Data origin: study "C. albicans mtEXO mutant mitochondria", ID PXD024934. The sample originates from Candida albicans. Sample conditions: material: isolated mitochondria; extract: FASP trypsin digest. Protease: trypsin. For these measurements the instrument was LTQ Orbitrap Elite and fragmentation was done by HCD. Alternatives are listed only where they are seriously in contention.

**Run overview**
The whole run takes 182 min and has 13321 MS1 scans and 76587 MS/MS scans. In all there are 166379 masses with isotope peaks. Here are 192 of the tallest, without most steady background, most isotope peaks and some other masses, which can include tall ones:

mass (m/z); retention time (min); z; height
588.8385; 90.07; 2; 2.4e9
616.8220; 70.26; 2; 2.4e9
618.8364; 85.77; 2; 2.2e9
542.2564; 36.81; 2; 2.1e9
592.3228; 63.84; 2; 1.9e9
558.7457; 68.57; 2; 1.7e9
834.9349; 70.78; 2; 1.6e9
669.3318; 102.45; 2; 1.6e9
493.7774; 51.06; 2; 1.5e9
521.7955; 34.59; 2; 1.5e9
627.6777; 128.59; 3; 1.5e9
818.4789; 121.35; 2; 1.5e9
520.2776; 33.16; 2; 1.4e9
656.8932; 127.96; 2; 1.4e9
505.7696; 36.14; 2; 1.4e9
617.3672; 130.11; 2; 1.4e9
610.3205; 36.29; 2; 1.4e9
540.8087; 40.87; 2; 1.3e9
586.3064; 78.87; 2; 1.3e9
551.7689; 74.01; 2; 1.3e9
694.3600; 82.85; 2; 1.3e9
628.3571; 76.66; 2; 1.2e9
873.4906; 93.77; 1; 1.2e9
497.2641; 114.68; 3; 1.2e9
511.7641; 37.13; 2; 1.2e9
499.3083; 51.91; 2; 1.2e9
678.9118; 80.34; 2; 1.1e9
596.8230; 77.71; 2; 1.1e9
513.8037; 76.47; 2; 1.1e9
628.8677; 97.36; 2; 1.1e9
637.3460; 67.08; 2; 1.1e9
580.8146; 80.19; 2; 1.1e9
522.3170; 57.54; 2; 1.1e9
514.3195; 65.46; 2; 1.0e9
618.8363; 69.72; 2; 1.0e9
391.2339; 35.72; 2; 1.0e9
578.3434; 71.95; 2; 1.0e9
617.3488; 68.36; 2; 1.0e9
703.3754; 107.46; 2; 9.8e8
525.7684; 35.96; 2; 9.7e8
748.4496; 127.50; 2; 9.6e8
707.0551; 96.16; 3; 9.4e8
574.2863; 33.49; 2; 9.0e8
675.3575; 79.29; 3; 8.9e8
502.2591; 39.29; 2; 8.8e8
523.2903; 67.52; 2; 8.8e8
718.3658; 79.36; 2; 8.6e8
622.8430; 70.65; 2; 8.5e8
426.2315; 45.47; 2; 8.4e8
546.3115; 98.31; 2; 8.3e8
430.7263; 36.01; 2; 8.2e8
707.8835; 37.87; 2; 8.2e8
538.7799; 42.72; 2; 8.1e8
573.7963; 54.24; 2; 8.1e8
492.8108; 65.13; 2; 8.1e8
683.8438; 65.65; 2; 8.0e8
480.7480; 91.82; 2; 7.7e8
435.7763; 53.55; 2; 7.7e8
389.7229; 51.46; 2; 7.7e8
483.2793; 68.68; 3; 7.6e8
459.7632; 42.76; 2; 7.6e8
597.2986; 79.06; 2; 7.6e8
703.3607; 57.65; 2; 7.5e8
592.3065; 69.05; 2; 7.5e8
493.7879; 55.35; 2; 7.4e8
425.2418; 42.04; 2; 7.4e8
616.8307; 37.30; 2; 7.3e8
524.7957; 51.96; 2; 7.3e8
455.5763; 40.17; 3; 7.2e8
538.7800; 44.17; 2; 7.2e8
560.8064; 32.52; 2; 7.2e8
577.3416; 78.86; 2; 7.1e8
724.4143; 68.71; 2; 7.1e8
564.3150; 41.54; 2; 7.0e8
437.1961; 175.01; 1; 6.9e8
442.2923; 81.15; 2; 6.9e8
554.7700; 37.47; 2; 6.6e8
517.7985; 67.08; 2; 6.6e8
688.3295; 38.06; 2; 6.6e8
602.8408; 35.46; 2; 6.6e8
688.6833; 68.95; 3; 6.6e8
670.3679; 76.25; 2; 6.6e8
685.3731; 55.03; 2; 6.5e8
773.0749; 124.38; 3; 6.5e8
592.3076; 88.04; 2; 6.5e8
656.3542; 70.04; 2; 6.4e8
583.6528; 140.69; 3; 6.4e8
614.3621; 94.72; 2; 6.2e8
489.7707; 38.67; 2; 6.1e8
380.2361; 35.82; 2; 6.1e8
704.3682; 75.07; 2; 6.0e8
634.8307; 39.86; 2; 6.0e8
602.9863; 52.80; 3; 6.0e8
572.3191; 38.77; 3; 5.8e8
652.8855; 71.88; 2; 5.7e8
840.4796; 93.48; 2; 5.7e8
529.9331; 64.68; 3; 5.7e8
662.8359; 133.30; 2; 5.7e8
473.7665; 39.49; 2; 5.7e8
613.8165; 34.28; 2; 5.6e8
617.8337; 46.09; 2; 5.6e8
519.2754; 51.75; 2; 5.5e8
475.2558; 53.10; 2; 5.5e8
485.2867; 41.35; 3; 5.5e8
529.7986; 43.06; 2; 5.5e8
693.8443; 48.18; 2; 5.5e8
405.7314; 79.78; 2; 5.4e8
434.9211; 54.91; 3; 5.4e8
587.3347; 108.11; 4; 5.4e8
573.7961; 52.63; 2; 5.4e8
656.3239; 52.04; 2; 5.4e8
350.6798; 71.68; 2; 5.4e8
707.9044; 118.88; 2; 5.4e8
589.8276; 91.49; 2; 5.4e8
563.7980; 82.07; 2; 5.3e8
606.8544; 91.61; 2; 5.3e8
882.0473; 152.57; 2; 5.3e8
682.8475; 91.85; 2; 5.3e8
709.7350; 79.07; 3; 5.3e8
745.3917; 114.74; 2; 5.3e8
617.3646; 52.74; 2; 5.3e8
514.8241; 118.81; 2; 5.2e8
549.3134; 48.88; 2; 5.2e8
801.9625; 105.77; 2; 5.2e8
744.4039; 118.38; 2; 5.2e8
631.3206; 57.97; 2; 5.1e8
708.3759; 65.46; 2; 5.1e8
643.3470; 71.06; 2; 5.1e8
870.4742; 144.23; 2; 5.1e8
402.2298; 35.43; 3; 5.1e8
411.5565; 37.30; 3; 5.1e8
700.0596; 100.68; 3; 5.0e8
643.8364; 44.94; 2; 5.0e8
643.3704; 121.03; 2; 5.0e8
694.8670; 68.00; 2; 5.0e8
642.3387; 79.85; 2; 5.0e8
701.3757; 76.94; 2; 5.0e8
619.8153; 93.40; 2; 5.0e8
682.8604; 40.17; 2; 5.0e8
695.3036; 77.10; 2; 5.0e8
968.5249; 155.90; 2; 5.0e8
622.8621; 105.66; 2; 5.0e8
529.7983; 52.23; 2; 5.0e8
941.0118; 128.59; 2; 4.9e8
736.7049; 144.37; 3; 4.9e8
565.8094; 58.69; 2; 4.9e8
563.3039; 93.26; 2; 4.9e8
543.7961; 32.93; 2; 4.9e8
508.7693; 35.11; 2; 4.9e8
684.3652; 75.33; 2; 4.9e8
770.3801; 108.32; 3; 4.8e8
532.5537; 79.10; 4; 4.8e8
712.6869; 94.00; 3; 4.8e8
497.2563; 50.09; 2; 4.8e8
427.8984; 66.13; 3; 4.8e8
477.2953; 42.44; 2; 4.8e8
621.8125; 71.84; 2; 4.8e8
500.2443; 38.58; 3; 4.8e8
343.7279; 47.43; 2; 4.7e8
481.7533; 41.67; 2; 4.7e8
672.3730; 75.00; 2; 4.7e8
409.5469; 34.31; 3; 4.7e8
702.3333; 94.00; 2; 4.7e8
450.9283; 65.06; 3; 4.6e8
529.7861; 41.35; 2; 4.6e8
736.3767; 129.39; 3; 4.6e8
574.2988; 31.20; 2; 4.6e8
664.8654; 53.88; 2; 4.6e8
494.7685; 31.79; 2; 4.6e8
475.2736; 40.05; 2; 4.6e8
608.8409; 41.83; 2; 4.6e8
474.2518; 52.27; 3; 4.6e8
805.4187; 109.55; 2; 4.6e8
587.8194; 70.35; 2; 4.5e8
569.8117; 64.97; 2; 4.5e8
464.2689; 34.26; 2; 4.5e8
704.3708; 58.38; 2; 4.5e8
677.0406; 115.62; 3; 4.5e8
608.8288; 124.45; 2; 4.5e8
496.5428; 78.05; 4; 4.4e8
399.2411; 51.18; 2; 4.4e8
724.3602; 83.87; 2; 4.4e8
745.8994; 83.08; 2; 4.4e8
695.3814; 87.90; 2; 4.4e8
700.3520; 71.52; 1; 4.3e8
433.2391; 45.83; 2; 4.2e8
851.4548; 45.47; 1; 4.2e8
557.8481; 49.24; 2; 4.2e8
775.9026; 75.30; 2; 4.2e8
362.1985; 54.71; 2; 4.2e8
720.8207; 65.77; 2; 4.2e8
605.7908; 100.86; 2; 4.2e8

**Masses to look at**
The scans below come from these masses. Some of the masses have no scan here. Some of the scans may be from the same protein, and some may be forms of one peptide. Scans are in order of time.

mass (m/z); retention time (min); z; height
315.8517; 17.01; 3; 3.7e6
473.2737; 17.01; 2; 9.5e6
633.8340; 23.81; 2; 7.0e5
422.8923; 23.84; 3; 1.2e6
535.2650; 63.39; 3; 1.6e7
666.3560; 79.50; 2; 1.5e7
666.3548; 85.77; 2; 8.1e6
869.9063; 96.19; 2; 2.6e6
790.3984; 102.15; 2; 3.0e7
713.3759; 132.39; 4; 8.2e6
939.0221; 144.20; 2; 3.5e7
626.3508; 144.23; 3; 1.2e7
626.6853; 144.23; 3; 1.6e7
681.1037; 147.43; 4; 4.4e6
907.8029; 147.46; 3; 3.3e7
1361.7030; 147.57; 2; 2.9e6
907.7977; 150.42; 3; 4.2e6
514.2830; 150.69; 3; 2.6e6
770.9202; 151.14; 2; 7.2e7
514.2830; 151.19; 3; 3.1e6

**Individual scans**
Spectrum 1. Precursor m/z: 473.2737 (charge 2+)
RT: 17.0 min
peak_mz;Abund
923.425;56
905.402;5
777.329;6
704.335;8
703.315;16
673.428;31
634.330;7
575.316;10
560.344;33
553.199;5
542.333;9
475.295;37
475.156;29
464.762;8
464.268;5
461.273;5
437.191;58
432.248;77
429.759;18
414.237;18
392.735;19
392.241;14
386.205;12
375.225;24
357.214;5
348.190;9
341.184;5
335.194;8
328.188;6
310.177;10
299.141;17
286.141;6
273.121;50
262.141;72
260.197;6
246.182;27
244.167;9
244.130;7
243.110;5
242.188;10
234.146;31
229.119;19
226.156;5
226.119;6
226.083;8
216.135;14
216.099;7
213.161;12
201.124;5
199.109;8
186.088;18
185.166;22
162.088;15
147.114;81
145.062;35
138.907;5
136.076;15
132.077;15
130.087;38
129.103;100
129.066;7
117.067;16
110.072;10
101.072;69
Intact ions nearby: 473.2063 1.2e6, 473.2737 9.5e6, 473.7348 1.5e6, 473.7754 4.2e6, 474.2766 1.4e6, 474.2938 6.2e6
Candidate: SGQLKPTSK
Match probability: 0.99
Source protein: acetyl-CoA C-acyltransferase (POT1, A0A1D8PRL6)
Matched peaks:
101.072,Imm-Q
117.067,a2
129.103,y1-18
130.087,y1-17
145.062,b2
147.114,y1
216.135,y2-18
234.146,y2
273.121,b3
286.141,int PTS
335.194,y3
348.190,b7-17^2+
386.205,b4
392.241,y7-18^2+
392.735,y7-17^2+
414.237,y4-18
429.759,y8^2+
432.248,y4
464.268,p-18^2+
464.762,p-17^2+
542.333,y5-18
560.344,y5
673.428,y6

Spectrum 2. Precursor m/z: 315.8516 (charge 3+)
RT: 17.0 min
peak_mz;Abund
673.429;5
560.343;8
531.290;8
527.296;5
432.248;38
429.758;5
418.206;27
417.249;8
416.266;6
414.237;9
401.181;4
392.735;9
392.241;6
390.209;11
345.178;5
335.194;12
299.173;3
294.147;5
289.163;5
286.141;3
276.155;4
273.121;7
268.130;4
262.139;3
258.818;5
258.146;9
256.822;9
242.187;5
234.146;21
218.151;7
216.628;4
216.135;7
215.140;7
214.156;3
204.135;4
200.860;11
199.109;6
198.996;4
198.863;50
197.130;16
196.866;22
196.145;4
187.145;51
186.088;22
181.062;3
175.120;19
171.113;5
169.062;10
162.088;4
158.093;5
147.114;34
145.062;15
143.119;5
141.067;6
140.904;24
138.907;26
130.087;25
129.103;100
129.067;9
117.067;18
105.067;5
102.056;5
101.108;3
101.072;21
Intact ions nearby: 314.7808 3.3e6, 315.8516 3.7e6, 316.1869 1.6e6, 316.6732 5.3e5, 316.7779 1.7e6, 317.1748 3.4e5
Same neutral mass as scan 1, at another charge and at about the same time. Shared peaks include that scan's b3, y1, y2, y3, y4, y5, y6 and y8^2+.
Candidate: SGQLKPTSK
Match probability: 0.99
Source protein: acetyl-CoA C-acyltransferase (POT1, A0A1D8PRL6)
Matched peaks:
101.072,Imm-Q
101.108,Imm-K
117.067,a2
129.103,y1-18
130.087,y1-17
145.062,b2
147.114,y1
216.135,y2-18
216.628,y4^2+
234.146,y2
268.130,int PTS-18
273.121,b3
286.141,int PTS
299.173,int GQL
335.194,y3
392.241,y7-18^2+
392.735,y7-17^2+
414.237,y4-18
429.758,y8^2+
432.248,y4
560.343,y5
673.429,y6

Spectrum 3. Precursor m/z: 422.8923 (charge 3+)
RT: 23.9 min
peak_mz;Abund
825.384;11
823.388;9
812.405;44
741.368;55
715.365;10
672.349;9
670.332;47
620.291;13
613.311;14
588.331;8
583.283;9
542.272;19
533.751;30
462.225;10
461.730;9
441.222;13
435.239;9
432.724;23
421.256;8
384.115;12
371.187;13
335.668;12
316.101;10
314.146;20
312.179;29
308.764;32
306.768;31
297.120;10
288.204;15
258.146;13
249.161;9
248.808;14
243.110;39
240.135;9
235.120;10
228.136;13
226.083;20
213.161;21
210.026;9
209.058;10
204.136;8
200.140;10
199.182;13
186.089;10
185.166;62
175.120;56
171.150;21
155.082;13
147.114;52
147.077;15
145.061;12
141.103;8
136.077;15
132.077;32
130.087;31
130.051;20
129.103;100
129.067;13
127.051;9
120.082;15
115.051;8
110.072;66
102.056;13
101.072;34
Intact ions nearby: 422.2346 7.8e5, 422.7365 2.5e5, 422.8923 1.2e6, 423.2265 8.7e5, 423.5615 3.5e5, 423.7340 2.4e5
Candidate: VLNQAAGATEHR
Match probability: 0.99
Source protein: acetyl-CoA C-acyltransferase (POT1, A0A1D8PRL6)
Matched peaks:
101.072,Imm-Q
102.056,Imm-E
110.072,Imm-H
175.120,y1
185.166,a2
213.161,b2
312.179,y2
314.146,int NQA
335.668,y6^2+
371.187,y7^2+
441.222,y3
461.730,y9-18^2+
462.225,y9-17^2+
542.272,y4
613.311,y5
670.332,y6
741.368,y7
812.405,y8

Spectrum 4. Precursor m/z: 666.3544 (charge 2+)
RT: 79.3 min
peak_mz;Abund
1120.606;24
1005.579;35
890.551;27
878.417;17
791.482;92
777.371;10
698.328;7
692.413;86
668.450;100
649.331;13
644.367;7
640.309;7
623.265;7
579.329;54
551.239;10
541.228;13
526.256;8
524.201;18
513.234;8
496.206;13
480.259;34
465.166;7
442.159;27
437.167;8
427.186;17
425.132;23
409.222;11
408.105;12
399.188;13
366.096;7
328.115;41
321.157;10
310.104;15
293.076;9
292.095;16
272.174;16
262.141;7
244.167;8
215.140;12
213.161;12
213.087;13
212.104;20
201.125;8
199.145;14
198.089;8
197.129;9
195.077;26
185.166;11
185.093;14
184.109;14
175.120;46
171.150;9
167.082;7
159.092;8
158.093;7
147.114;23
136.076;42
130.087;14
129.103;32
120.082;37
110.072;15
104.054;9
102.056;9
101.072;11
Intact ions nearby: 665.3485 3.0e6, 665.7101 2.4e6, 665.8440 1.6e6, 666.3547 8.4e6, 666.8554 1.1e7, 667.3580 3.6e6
Candidate: NPDDVVIVAAYR
Match probability: 0.99
Source protein: acetyl-CoA C-acyltransferase (POT1, A0A1D8PRL6)
Matched peaks:
136.076,Imm-Y
158.093,y1-17
171.150,int VV-28
175.120,y1
184.109,a2
185.093,int PD-28
185.166,int VI-28
195.077,b2-17
199.145,int VV
212.104,b2
213.087,int PD
213.161,int VI
310.104,b3-17
321.157,y2-17
328.115,int PDD
409.222,y3
425.132,b4-17
427.186,int PDDV
442.159,b4
480.259,y4
513.234,a5
524.201,b5-17
526.256,int PDDVV
541.228,b5
579.329,y5
623.265,b6-17
692.413,y6
791.482,y7
890.551,y8
1005.579,y9
1120.606,y10

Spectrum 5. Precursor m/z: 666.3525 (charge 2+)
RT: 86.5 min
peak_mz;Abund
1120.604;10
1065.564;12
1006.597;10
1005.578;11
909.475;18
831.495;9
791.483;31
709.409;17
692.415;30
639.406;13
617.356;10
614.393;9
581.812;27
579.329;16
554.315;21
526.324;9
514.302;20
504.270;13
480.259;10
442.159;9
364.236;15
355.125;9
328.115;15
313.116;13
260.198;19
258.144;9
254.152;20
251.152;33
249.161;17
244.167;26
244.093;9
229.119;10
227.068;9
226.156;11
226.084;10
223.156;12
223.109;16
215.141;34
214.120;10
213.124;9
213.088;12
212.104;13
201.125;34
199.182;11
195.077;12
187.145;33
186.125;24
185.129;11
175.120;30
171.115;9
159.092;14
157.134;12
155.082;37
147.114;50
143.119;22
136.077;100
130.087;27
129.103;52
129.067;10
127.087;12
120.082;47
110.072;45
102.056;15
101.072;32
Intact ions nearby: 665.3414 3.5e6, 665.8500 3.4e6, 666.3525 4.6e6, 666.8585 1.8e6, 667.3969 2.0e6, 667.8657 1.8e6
The same precursor as scan 4, but 7 min later. Recurring here: that scan's b4, y1, y4, y5, y6, y7, y9 and y10.
Candidate: NPDDVVIVAAYR
Match probability: 0.99
Source protein: acetyl-CoA C-acyltransferase (POT1, A0A1D8PRL6)
Matched peaks:
136.077,Imm-Y
175.120,y1
195.077,b2-17
212.104,b2
328.115,int PDD
442.159,b4
480.259,y4
579.329,y5
692.415,y6
791.483,y7
1005.578,y9
1120.604,y10

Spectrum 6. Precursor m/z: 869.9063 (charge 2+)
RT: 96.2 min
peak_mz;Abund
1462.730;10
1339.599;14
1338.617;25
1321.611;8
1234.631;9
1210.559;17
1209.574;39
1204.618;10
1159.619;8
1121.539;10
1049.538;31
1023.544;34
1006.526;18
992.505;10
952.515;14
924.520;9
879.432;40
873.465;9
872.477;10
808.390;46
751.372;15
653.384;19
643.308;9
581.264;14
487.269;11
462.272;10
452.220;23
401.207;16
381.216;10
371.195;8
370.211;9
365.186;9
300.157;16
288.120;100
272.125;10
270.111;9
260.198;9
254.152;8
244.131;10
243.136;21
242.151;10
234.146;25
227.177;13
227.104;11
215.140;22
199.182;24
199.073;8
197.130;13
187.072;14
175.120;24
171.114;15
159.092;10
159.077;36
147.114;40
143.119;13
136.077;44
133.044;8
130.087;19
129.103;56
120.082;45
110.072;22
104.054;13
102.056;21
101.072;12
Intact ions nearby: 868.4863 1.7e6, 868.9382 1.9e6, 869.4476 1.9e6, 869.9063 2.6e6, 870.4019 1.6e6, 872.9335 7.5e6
Candidate: TGEIEC(cam)GLAGGIESMSK
Match probability: 0.99
Source protein: acetyl-CoA C-acyltransferase (POT1, A0A1D8PRL6)
Matched peaks:
102.056,Imm-E
104.054,Imm-M
129.103,y1-18
130.087,y1-17
133.044,Imm-C(cam)
143.119,int GL-28
147.114,y1
159.077,b2
171.114,int GL
187.072,int GE
215.140,int EI-28
234.146,y2
242.151,int GLA
243.136,int EI
270.111,b3-18
288.120,b3
300.157,int GEI
365.186,y3
401.207,b4
452.220,y4
581.264,y5
751.372,y7
808.390,y8
879.432,y9
1049.538,y11
1209.574,y12
1338.617,y13

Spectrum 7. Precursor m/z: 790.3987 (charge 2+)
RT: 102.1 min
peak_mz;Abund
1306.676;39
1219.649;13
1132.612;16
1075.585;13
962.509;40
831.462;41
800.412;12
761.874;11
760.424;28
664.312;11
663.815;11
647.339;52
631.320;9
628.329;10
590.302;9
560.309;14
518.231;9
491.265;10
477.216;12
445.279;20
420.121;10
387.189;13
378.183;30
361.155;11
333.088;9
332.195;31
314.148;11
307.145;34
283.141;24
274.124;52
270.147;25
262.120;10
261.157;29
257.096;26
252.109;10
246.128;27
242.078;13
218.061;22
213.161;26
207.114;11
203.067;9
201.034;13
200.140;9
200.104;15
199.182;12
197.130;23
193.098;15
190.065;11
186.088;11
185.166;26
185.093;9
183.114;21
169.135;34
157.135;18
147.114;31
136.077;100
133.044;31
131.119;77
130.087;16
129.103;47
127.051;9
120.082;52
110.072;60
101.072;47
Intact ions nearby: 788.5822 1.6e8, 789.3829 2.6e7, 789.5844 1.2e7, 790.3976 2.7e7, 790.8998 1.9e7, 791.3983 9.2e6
Candidate: LC(cam)SSGLMAISDIANK
Match probability: 0.99
Source protein: acetyl-CoA C-acyltransferase (POT1, A0A1D8PRL6)
Matched peaks:
129.103,y1-18
130.087,y1-17
133.044,Imm-C(cam)
147.114,y1
246.128,a2
261.157,y2
274.124,b2
332.195,y3
361.155,b3
387.189,int AISD
445.279,y4
560.309,y5
647.339,y6
760.424,y7
831.462,y8
962.509,y9
1075.585,y10
1132.612,y11
1219.649,y12
1306.676,y13

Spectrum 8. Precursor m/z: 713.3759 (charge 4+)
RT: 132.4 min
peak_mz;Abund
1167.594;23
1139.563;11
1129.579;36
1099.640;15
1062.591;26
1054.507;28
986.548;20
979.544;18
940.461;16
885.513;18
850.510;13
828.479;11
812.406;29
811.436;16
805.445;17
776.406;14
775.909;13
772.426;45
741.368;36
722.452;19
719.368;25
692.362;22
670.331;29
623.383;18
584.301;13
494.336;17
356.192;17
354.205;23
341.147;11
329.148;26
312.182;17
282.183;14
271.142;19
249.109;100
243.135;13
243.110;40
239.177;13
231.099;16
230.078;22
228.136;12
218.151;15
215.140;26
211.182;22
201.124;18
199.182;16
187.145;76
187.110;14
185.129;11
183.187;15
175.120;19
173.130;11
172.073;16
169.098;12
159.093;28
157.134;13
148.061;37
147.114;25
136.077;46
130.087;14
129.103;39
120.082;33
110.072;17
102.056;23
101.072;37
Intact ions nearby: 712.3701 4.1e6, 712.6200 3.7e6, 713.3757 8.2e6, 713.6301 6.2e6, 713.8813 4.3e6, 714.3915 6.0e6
Candidate: KTGVDASLIEDVAIGNVLNQAAGATEHR picked at isotope +1
Match probability: 0.98
Source protein: acetyl-CoA C-acyltransferase (POT1, A0A1D8PRL6)
Matched peaks:
101.072,Imm-Q
102.056,Imm-E
110.072,Imm-H
175.120,y1
271.142,int GNV
312.182,y2
584.301,y11^2+
670.331,y6
719.368,y14^2+
741.368,y7
772.426,b8
775.909,y15^2+
776.406,y15^2+ M+1
811.436,y16^2+
812.406,y8
885.513,b9
940.461,y9
1054.507,y10
1129.579,b11
1167.594,y11

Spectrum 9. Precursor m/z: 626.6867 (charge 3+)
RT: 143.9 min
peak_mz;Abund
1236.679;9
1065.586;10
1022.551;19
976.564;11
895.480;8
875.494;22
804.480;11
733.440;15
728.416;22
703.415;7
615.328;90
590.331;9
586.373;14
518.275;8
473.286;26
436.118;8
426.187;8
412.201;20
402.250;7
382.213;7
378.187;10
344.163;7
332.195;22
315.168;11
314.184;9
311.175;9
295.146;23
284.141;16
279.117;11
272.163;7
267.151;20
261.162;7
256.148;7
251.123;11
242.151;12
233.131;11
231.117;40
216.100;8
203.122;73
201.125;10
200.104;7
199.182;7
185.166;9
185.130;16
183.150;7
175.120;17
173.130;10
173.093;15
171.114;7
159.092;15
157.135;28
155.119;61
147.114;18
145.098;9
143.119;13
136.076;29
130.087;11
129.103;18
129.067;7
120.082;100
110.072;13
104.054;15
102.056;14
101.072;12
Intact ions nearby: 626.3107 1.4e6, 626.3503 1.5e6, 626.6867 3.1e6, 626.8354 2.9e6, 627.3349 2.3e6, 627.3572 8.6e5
Candidate: GASLAAGIPYTAAFLAINR picked at isotope +1
Match probability: 0.99
Source protein: acetyl-CoA C-acyltransferase (POT1, A0A1D8PRL6)
Matched peaks:
101.072,a2
120.082,Imm-F
129.067,b2
136.076,Imm-Y
175.120,y1
200.104,int AAG
216.100,b3
242.151,int AGI
272.163,int ASL
311.175,b4-18
382.213,b5-18
402.250,y3
473.286,y4
586.373,y5
733.440,y6
804.480,y7
976.564,y9
1236.679,y11

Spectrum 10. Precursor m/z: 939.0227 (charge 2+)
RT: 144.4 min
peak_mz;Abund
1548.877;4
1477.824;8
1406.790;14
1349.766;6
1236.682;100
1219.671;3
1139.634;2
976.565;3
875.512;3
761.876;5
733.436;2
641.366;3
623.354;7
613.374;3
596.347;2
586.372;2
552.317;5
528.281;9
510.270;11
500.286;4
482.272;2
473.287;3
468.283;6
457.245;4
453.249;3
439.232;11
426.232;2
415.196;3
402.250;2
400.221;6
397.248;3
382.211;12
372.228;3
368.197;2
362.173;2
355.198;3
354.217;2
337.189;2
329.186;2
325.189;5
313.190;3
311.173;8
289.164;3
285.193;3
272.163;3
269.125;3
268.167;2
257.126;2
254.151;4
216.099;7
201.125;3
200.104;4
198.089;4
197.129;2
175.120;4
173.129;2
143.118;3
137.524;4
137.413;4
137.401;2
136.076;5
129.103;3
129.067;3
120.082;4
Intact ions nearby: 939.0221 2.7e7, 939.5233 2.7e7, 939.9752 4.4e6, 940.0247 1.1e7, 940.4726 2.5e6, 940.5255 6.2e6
Candidate: GASLAAGIPYTAAFLAINR
Match probability: 0.99
Source protein: acetyl-CoA C-acyltransferase (POT1, A0A1D8PRL6)
Matched peaks:
120.082,Imm-F
129.067,b2
136.076,Imm-Y
173.129,int SL-28
175.120,y1
198.089,b3-18
200.104,int AAG
201.125,int SL
216.099,b3
254.151,int ASL-18
268.167,int GIP
272.163,int ASL
289.164,y2
311.173,b4-18
313.190,int LAAG
329.186,b4
362.173,int PYT
372.228,a5
382.211,b5-18
400.221,b5
402.250,y3
453.249,b6-18
473.287,y4
500.286,a7
510.270,b7-18
528.281,b7
586.372,y5
613.374,a8
623.354,b8-18
641.366,b8
733.436,y6
875.512,y8
976.565,y9
1139.634,y10
1236.682,y11
1349.766,y12
1406.790,y13
1477.824,y14
1548.877,y15

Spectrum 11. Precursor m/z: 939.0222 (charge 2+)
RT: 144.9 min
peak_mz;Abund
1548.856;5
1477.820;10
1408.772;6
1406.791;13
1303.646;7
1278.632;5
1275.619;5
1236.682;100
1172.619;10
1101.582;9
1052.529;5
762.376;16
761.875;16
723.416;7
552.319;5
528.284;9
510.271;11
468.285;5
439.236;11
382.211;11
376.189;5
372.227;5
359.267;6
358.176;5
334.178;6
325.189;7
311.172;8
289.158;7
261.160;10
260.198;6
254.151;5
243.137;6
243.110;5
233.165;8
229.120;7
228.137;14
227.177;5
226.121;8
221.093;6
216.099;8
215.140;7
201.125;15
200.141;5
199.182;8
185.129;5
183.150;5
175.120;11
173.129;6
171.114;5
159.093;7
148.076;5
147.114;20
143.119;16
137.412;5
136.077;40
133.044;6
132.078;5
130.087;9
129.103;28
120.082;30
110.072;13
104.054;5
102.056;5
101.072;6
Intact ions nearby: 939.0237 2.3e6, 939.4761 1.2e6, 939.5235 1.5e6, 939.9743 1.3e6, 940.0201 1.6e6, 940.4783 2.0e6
The same precursor as scan 10. Recurring here: that scan's b3, b7, y1, y2, y11, y13, y14 and y15.
Candidate: GASLAAGIPYTAAFLAINR
Match probability: 0.90
Source protein: acetyl-CoA C-acyltransferase (POT1, A0A1D8PRL6)
Matched peaks:
101.072,a2
120.082,Imm-F
136.077,Imm-Y
143.119,int GI-28
171.114,int GI
173.129,int SL-28
175.120,y1
185.129,int LA
200.141,int IN-28
201.125,int SL
216.099,b3
228.137,int IN
233.165,int FL-28
261.160,int FL
289.158,y2
311.172,b4-18
382.211,b5-18
510.271,b7-18
528.284,b7
1236.682,y11
1406.791,y13
1477.820,y14
1548.856,y15

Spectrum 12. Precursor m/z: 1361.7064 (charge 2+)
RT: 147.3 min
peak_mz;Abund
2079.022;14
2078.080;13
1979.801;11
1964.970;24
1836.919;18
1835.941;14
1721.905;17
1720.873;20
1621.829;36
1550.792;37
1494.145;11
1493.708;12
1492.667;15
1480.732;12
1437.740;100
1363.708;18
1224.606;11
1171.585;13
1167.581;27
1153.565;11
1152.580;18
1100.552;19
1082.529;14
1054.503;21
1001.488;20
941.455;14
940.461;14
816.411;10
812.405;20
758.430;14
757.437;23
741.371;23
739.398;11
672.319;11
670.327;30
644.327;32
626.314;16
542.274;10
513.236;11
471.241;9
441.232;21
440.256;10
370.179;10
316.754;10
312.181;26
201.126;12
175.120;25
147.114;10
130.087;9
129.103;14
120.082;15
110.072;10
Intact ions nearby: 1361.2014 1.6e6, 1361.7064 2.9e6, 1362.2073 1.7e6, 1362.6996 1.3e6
Candidate: TGVDASLIEDVAIGNVLNQAAGATEHR picked at isotope +1
Match probability: 0.99
Source protein: acetyl-CoA C-acyltransferase (POT1, A0A1D8PRL6)
Matched peaks:
110.072,Imm-H
175.120,y1
201.126,int SL
312.181,y2
513.236,b6-18
542.274,y4
626.314,b7-18
644.327,b7
670.327,y6
739.398,b8-18
741.371,y7
812.405,y8
940.461,y9
1001.488,b10
1054.503,y10
1082.529,b11-18
1100.552,b11
1153.565,b12-18
1167.581,y11
1171.585,b12
1437.740,y14
1550.792,y15
1621.829,y16
1835.941,y18
1964.970,y19
2078.080,y20

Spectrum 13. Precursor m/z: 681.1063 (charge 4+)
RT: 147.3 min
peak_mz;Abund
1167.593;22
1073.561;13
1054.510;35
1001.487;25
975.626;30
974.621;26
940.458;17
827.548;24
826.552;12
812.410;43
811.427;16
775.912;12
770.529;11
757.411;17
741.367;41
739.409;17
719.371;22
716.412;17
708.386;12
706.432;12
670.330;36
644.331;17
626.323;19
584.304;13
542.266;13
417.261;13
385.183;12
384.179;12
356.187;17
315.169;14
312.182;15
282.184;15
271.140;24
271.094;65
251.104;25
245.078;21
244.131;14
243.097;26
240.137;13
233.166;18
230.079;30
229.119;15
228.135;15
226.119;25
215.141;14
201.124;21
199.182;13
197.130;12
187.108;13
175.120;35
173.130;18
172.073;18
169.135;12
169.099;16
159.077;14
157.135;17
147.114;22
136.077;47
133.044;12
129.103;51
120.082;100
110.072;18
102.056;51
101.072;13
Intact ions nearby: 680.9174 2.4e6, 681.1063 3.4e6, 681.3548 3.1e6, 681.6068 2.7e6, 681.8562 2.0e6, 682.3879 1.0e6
Against scan 3, the neutral mass is about 1454.74 Da heavier. Recurring here: scan 3's y1, y2, y4, y6, y7 and y8.
Candidate: TGVDASLIEDVAIGNVLNQAAGATEHR
Match probability: 0.99
Source protein: acetyl-CoA C-acyltransferase (POT1, A0A1D8PRL6)
Matched peaks:
101.072,Imm-Q
102.056,Imm-E
110.072,Imm-H
159.077,b2
175.120,y1
240.137,b3-18
271.140,int GNV
312.182,y2
385.183,int NQAA
542.266,y4
584.304,y11^2+
626.323,b7-18
644.331,b7
670.330,y6
719.371,y14^2+
739.409,b8-18
741.367,y7
757.411,b8
775.912,y15^2+
811.427,y16^2+
812.410,y8
940.458,y9
1001.487,b10
1054.510,y10
1167.593,y11
Probably co-isolated: DKAPAIIFIDELDAIGGKR (3+), giving b2 244.131, b3 315.169, y4 417.261, y7 716.412, y10 1073.561

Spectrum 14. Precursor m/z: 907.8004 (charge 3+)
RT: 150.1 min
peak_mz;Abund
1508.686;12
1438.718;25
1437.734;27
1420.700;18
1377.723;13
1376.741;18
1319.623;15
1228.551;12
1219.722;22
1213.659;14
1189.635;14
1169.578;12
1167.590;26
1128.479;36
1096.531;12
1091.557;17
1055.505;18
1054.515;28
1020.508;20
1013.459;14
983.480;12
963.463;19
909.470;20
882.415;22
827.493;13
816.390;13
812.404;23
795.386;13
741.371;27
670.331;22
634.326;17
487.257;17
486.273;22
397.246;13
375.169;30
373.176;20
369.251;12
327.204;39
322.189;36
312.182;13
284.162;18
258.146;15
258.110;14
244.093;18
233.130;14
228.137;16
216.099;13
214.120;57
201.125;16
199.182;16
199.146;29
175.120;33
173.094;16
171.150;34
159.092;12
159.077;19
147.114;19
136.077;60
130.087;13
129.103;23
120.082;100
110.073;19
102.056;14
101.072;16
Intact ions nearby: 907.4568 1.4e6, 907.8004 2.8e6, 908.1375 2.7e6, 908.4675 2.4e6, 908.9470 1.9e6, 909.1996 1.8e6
The same neutral mass as scan 13, in a different charge state, but 3 min later. The peaks in common include that scan's b2, y1, y2, y6, y7, y8, y10 and y11.
Candidate: TGVDASLIEDVAIGNVLNQAAGATEHR
Match probability: 0.90
Source protein: acetyl-CoA C-acyltransferase (POT1, A0A1D8PRL6)
Matched peaks:
101.072,Imm-Q
102.056,Imm-E
110.073,Imm-H
159.077,b2
175.120,y1
258.146,b3
312.182,y2
327.204,int NVL
373.176,b4
670.331,y6
741.371,y7
795.386,y8-17
812.404,y8
909.470,y18-18^2+
983.480,b10-18
1054.515,y10
1167.590,y11
1420.700,y14-17
1437.734,y14
1438.718,b15-17

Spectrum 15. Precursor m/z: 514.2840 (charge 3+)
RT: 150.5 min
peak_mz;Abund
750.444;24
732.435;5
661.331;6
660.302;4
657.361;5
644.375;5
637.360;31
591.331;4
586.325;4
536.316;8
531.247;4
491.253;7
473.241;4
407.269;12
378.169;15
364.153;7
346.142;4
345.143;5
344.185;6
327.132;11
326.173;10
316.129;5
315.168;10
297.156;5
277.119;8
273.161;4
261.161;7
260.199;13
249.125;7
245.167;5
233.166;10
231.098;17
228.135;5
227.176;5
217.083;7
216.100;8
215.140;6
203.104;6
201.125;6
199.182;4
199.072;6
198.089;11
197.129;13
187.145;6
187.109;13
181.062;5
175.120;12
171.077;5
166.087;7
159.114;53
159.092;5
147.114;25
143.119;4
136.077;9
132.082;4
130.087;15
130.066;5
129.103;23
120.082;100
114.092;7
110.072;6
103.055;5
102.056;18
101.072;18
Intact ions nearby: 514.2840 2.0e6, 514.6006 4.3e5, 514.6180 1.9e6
Candidate: SVQSEFILTEFLK
Match probability: 0.99
Source protein: acetyl-CoA C-acyltransferase (POT1, A0A1D8PRL6)
Matched peaks:
101.072,Imm-Q
102.056,Imm-E
120.082,Imm-F
129.103,y1-18
130.087,y1-17
147.114,y1
159.114,a2
187.109,b2
187.145,int LT-28
197.129,int LT-18
198.089,int QS-18
199.072,int SE-18
199.182,int IL-28
203.104,int TE-28
215.140,int LT
216.100,int QS
217.083,int SE
227.176,int IL
228.135,int VQ
231.098,int TE
233.166,int FI-28
249.125,int EF-28
260.199,y2
261.161,int FI
277.119,int EF
297.156,b3-18
315.168,b3
326.173,int LTE-18
327.132,int QSE-18
344.185,int LTE
345.143,int QSE
346.142,int SEF-18
364.153,int SEF
378.169,int TEF
407.269,y3
491.253,int LTEF
531.247,b5
536.316,y4
637.360,y5
660.302,b6-18
732.435,y6-18
750.444,y6

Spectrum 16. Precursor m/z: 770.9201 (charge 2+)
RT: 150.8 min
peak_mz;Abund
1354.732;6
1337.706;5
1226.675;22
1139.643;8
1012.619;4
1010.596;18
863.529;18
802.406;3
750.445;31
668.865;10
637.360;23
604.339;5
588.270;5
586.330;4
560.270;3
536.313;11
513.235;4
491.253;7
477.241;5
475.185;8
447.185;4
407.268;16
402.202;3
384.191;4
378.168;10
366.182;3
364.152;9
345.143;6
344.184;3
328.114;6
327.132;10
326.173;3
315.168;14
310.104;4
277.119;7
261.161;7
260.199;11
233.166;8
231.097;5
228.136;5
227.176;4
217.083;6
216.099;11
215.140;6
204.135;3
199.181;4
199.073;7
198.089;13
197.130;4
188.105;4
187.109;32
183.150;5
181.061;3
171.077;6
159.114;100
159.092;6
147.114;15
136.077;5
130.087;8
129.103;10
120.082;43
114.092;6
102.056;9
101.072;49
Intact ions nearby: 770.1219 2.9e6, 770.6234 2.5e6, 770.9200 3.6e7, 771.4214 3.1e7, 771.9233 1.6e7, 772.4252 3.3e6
The same neutral mass as scan 15, in a different charge state and at about the same time. Recurring here: scan 15's b2, b3, y1, y2, y3, y4, y5 and y6.
Candidate: SVQSEFILTEFLK
Match probability: 0.99
Source protein: acetyl-CoA C-acyltransferase (POT1, A0A1D8PRL6)
Matched peaks:
101.072,Imm-Q
102.056,Imm-E
120.082,Imm-F
129.103,y1-18
130.087,y1-17
147.114,y1
159.114,a2
187.109,b2
188.105,int QS-28
197.130,int LT-18
198.089,int QS-18
199.073,int SE-18
199.181,int IL-28
215.140,int LT
216.099,int QS
217.083,int SE
227.176,int IL
228.136,int VQ
231.097,int TE
233.166,int FI-28
260.199,y2
261.161,int FI
277.119,int EF
315.168,b3
326.173,int LTE-18
327.132,int QSE-18
344.184,int LTE
345.143,int QSE
364.152,int SEF
378.168,int TEF
384.191,b4-18
402.202,b4
407.268,y3
477.241,int SEFI
491.253,int LTEF
513.235,b5-18
536.313,y4
637.360,y5
668.865,y11-18^2+
750.445,y6
863.529,y7
1010.596,y8
1139.643,y9
1226.675,y10
1337.706,y11-17
1354.732,y11

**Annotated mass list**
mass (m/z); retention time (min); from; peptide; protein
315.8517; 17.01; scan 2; SGQLKPTSK; POT1
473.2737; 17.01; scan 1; SGQLKPTSK; POT1
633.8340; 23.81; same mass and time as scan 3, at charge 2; VLNQAAGATEHR; POT1
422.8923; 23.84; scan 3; VLNQAAGATEHR; POT1
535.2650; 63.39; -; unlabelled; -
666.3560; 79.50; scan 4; NPDDVVIVAAYR; POT1
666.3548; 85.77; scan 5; NPDDVVIVAAYR; POT1
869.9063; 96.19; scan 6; TGEIEC(cam)GLAGGIESMSK; POT1
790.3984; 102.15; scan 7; LC(cam)SSGLMAISDIANK; POT1
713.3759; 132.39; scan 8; KTGVDASLIEDVAIGNVLNQAAGATEHR picked at isotope +1; POT1
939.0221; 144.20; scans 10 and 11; GASLAAGIPYTAAFLAINR; POT1
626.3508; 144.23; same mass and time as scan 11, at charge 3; GASLAAGIPYTAAFLAINR; POT1
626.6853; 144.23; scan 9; GASLAAGIPYTAAFLAINR picked at isotope +1; POT1
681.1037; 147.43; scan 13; TGVDASLIEDVAIGNVLNQAAGATEHR; POT1
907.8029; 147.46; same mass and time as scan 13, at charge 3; TGVDASLIEDVAIGNVLNQAAGATEHR; POT1
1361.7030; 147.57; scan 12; TGVDASLIEDVAIGNVLNQAAGATEHR picked at isotope +1; POT1
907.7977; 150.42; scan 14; TGVDASLIEDVAIGNVLNQAAGATEHR; POT1
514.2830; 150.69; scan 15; SVQSEFILTEFLK; POT1
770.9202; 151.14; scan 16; SVQSEFILTEFLK; POT1
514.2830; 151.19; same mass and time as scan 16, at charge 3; SVQSEFILTEFLK; POT1

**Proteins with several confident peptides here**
- Scans 1, 2, 3, 4, 5, 6, 7, 8, 9, 10, 11, 12, 13, 14, 15 and 16: 9 peptides of acetyl-CoA C-acyltransferase (POT1, A0A1D8PRL6). These scans cover residues 8-16, 23-34, 47-59, 64-125 and 128-144 of its 408 residues.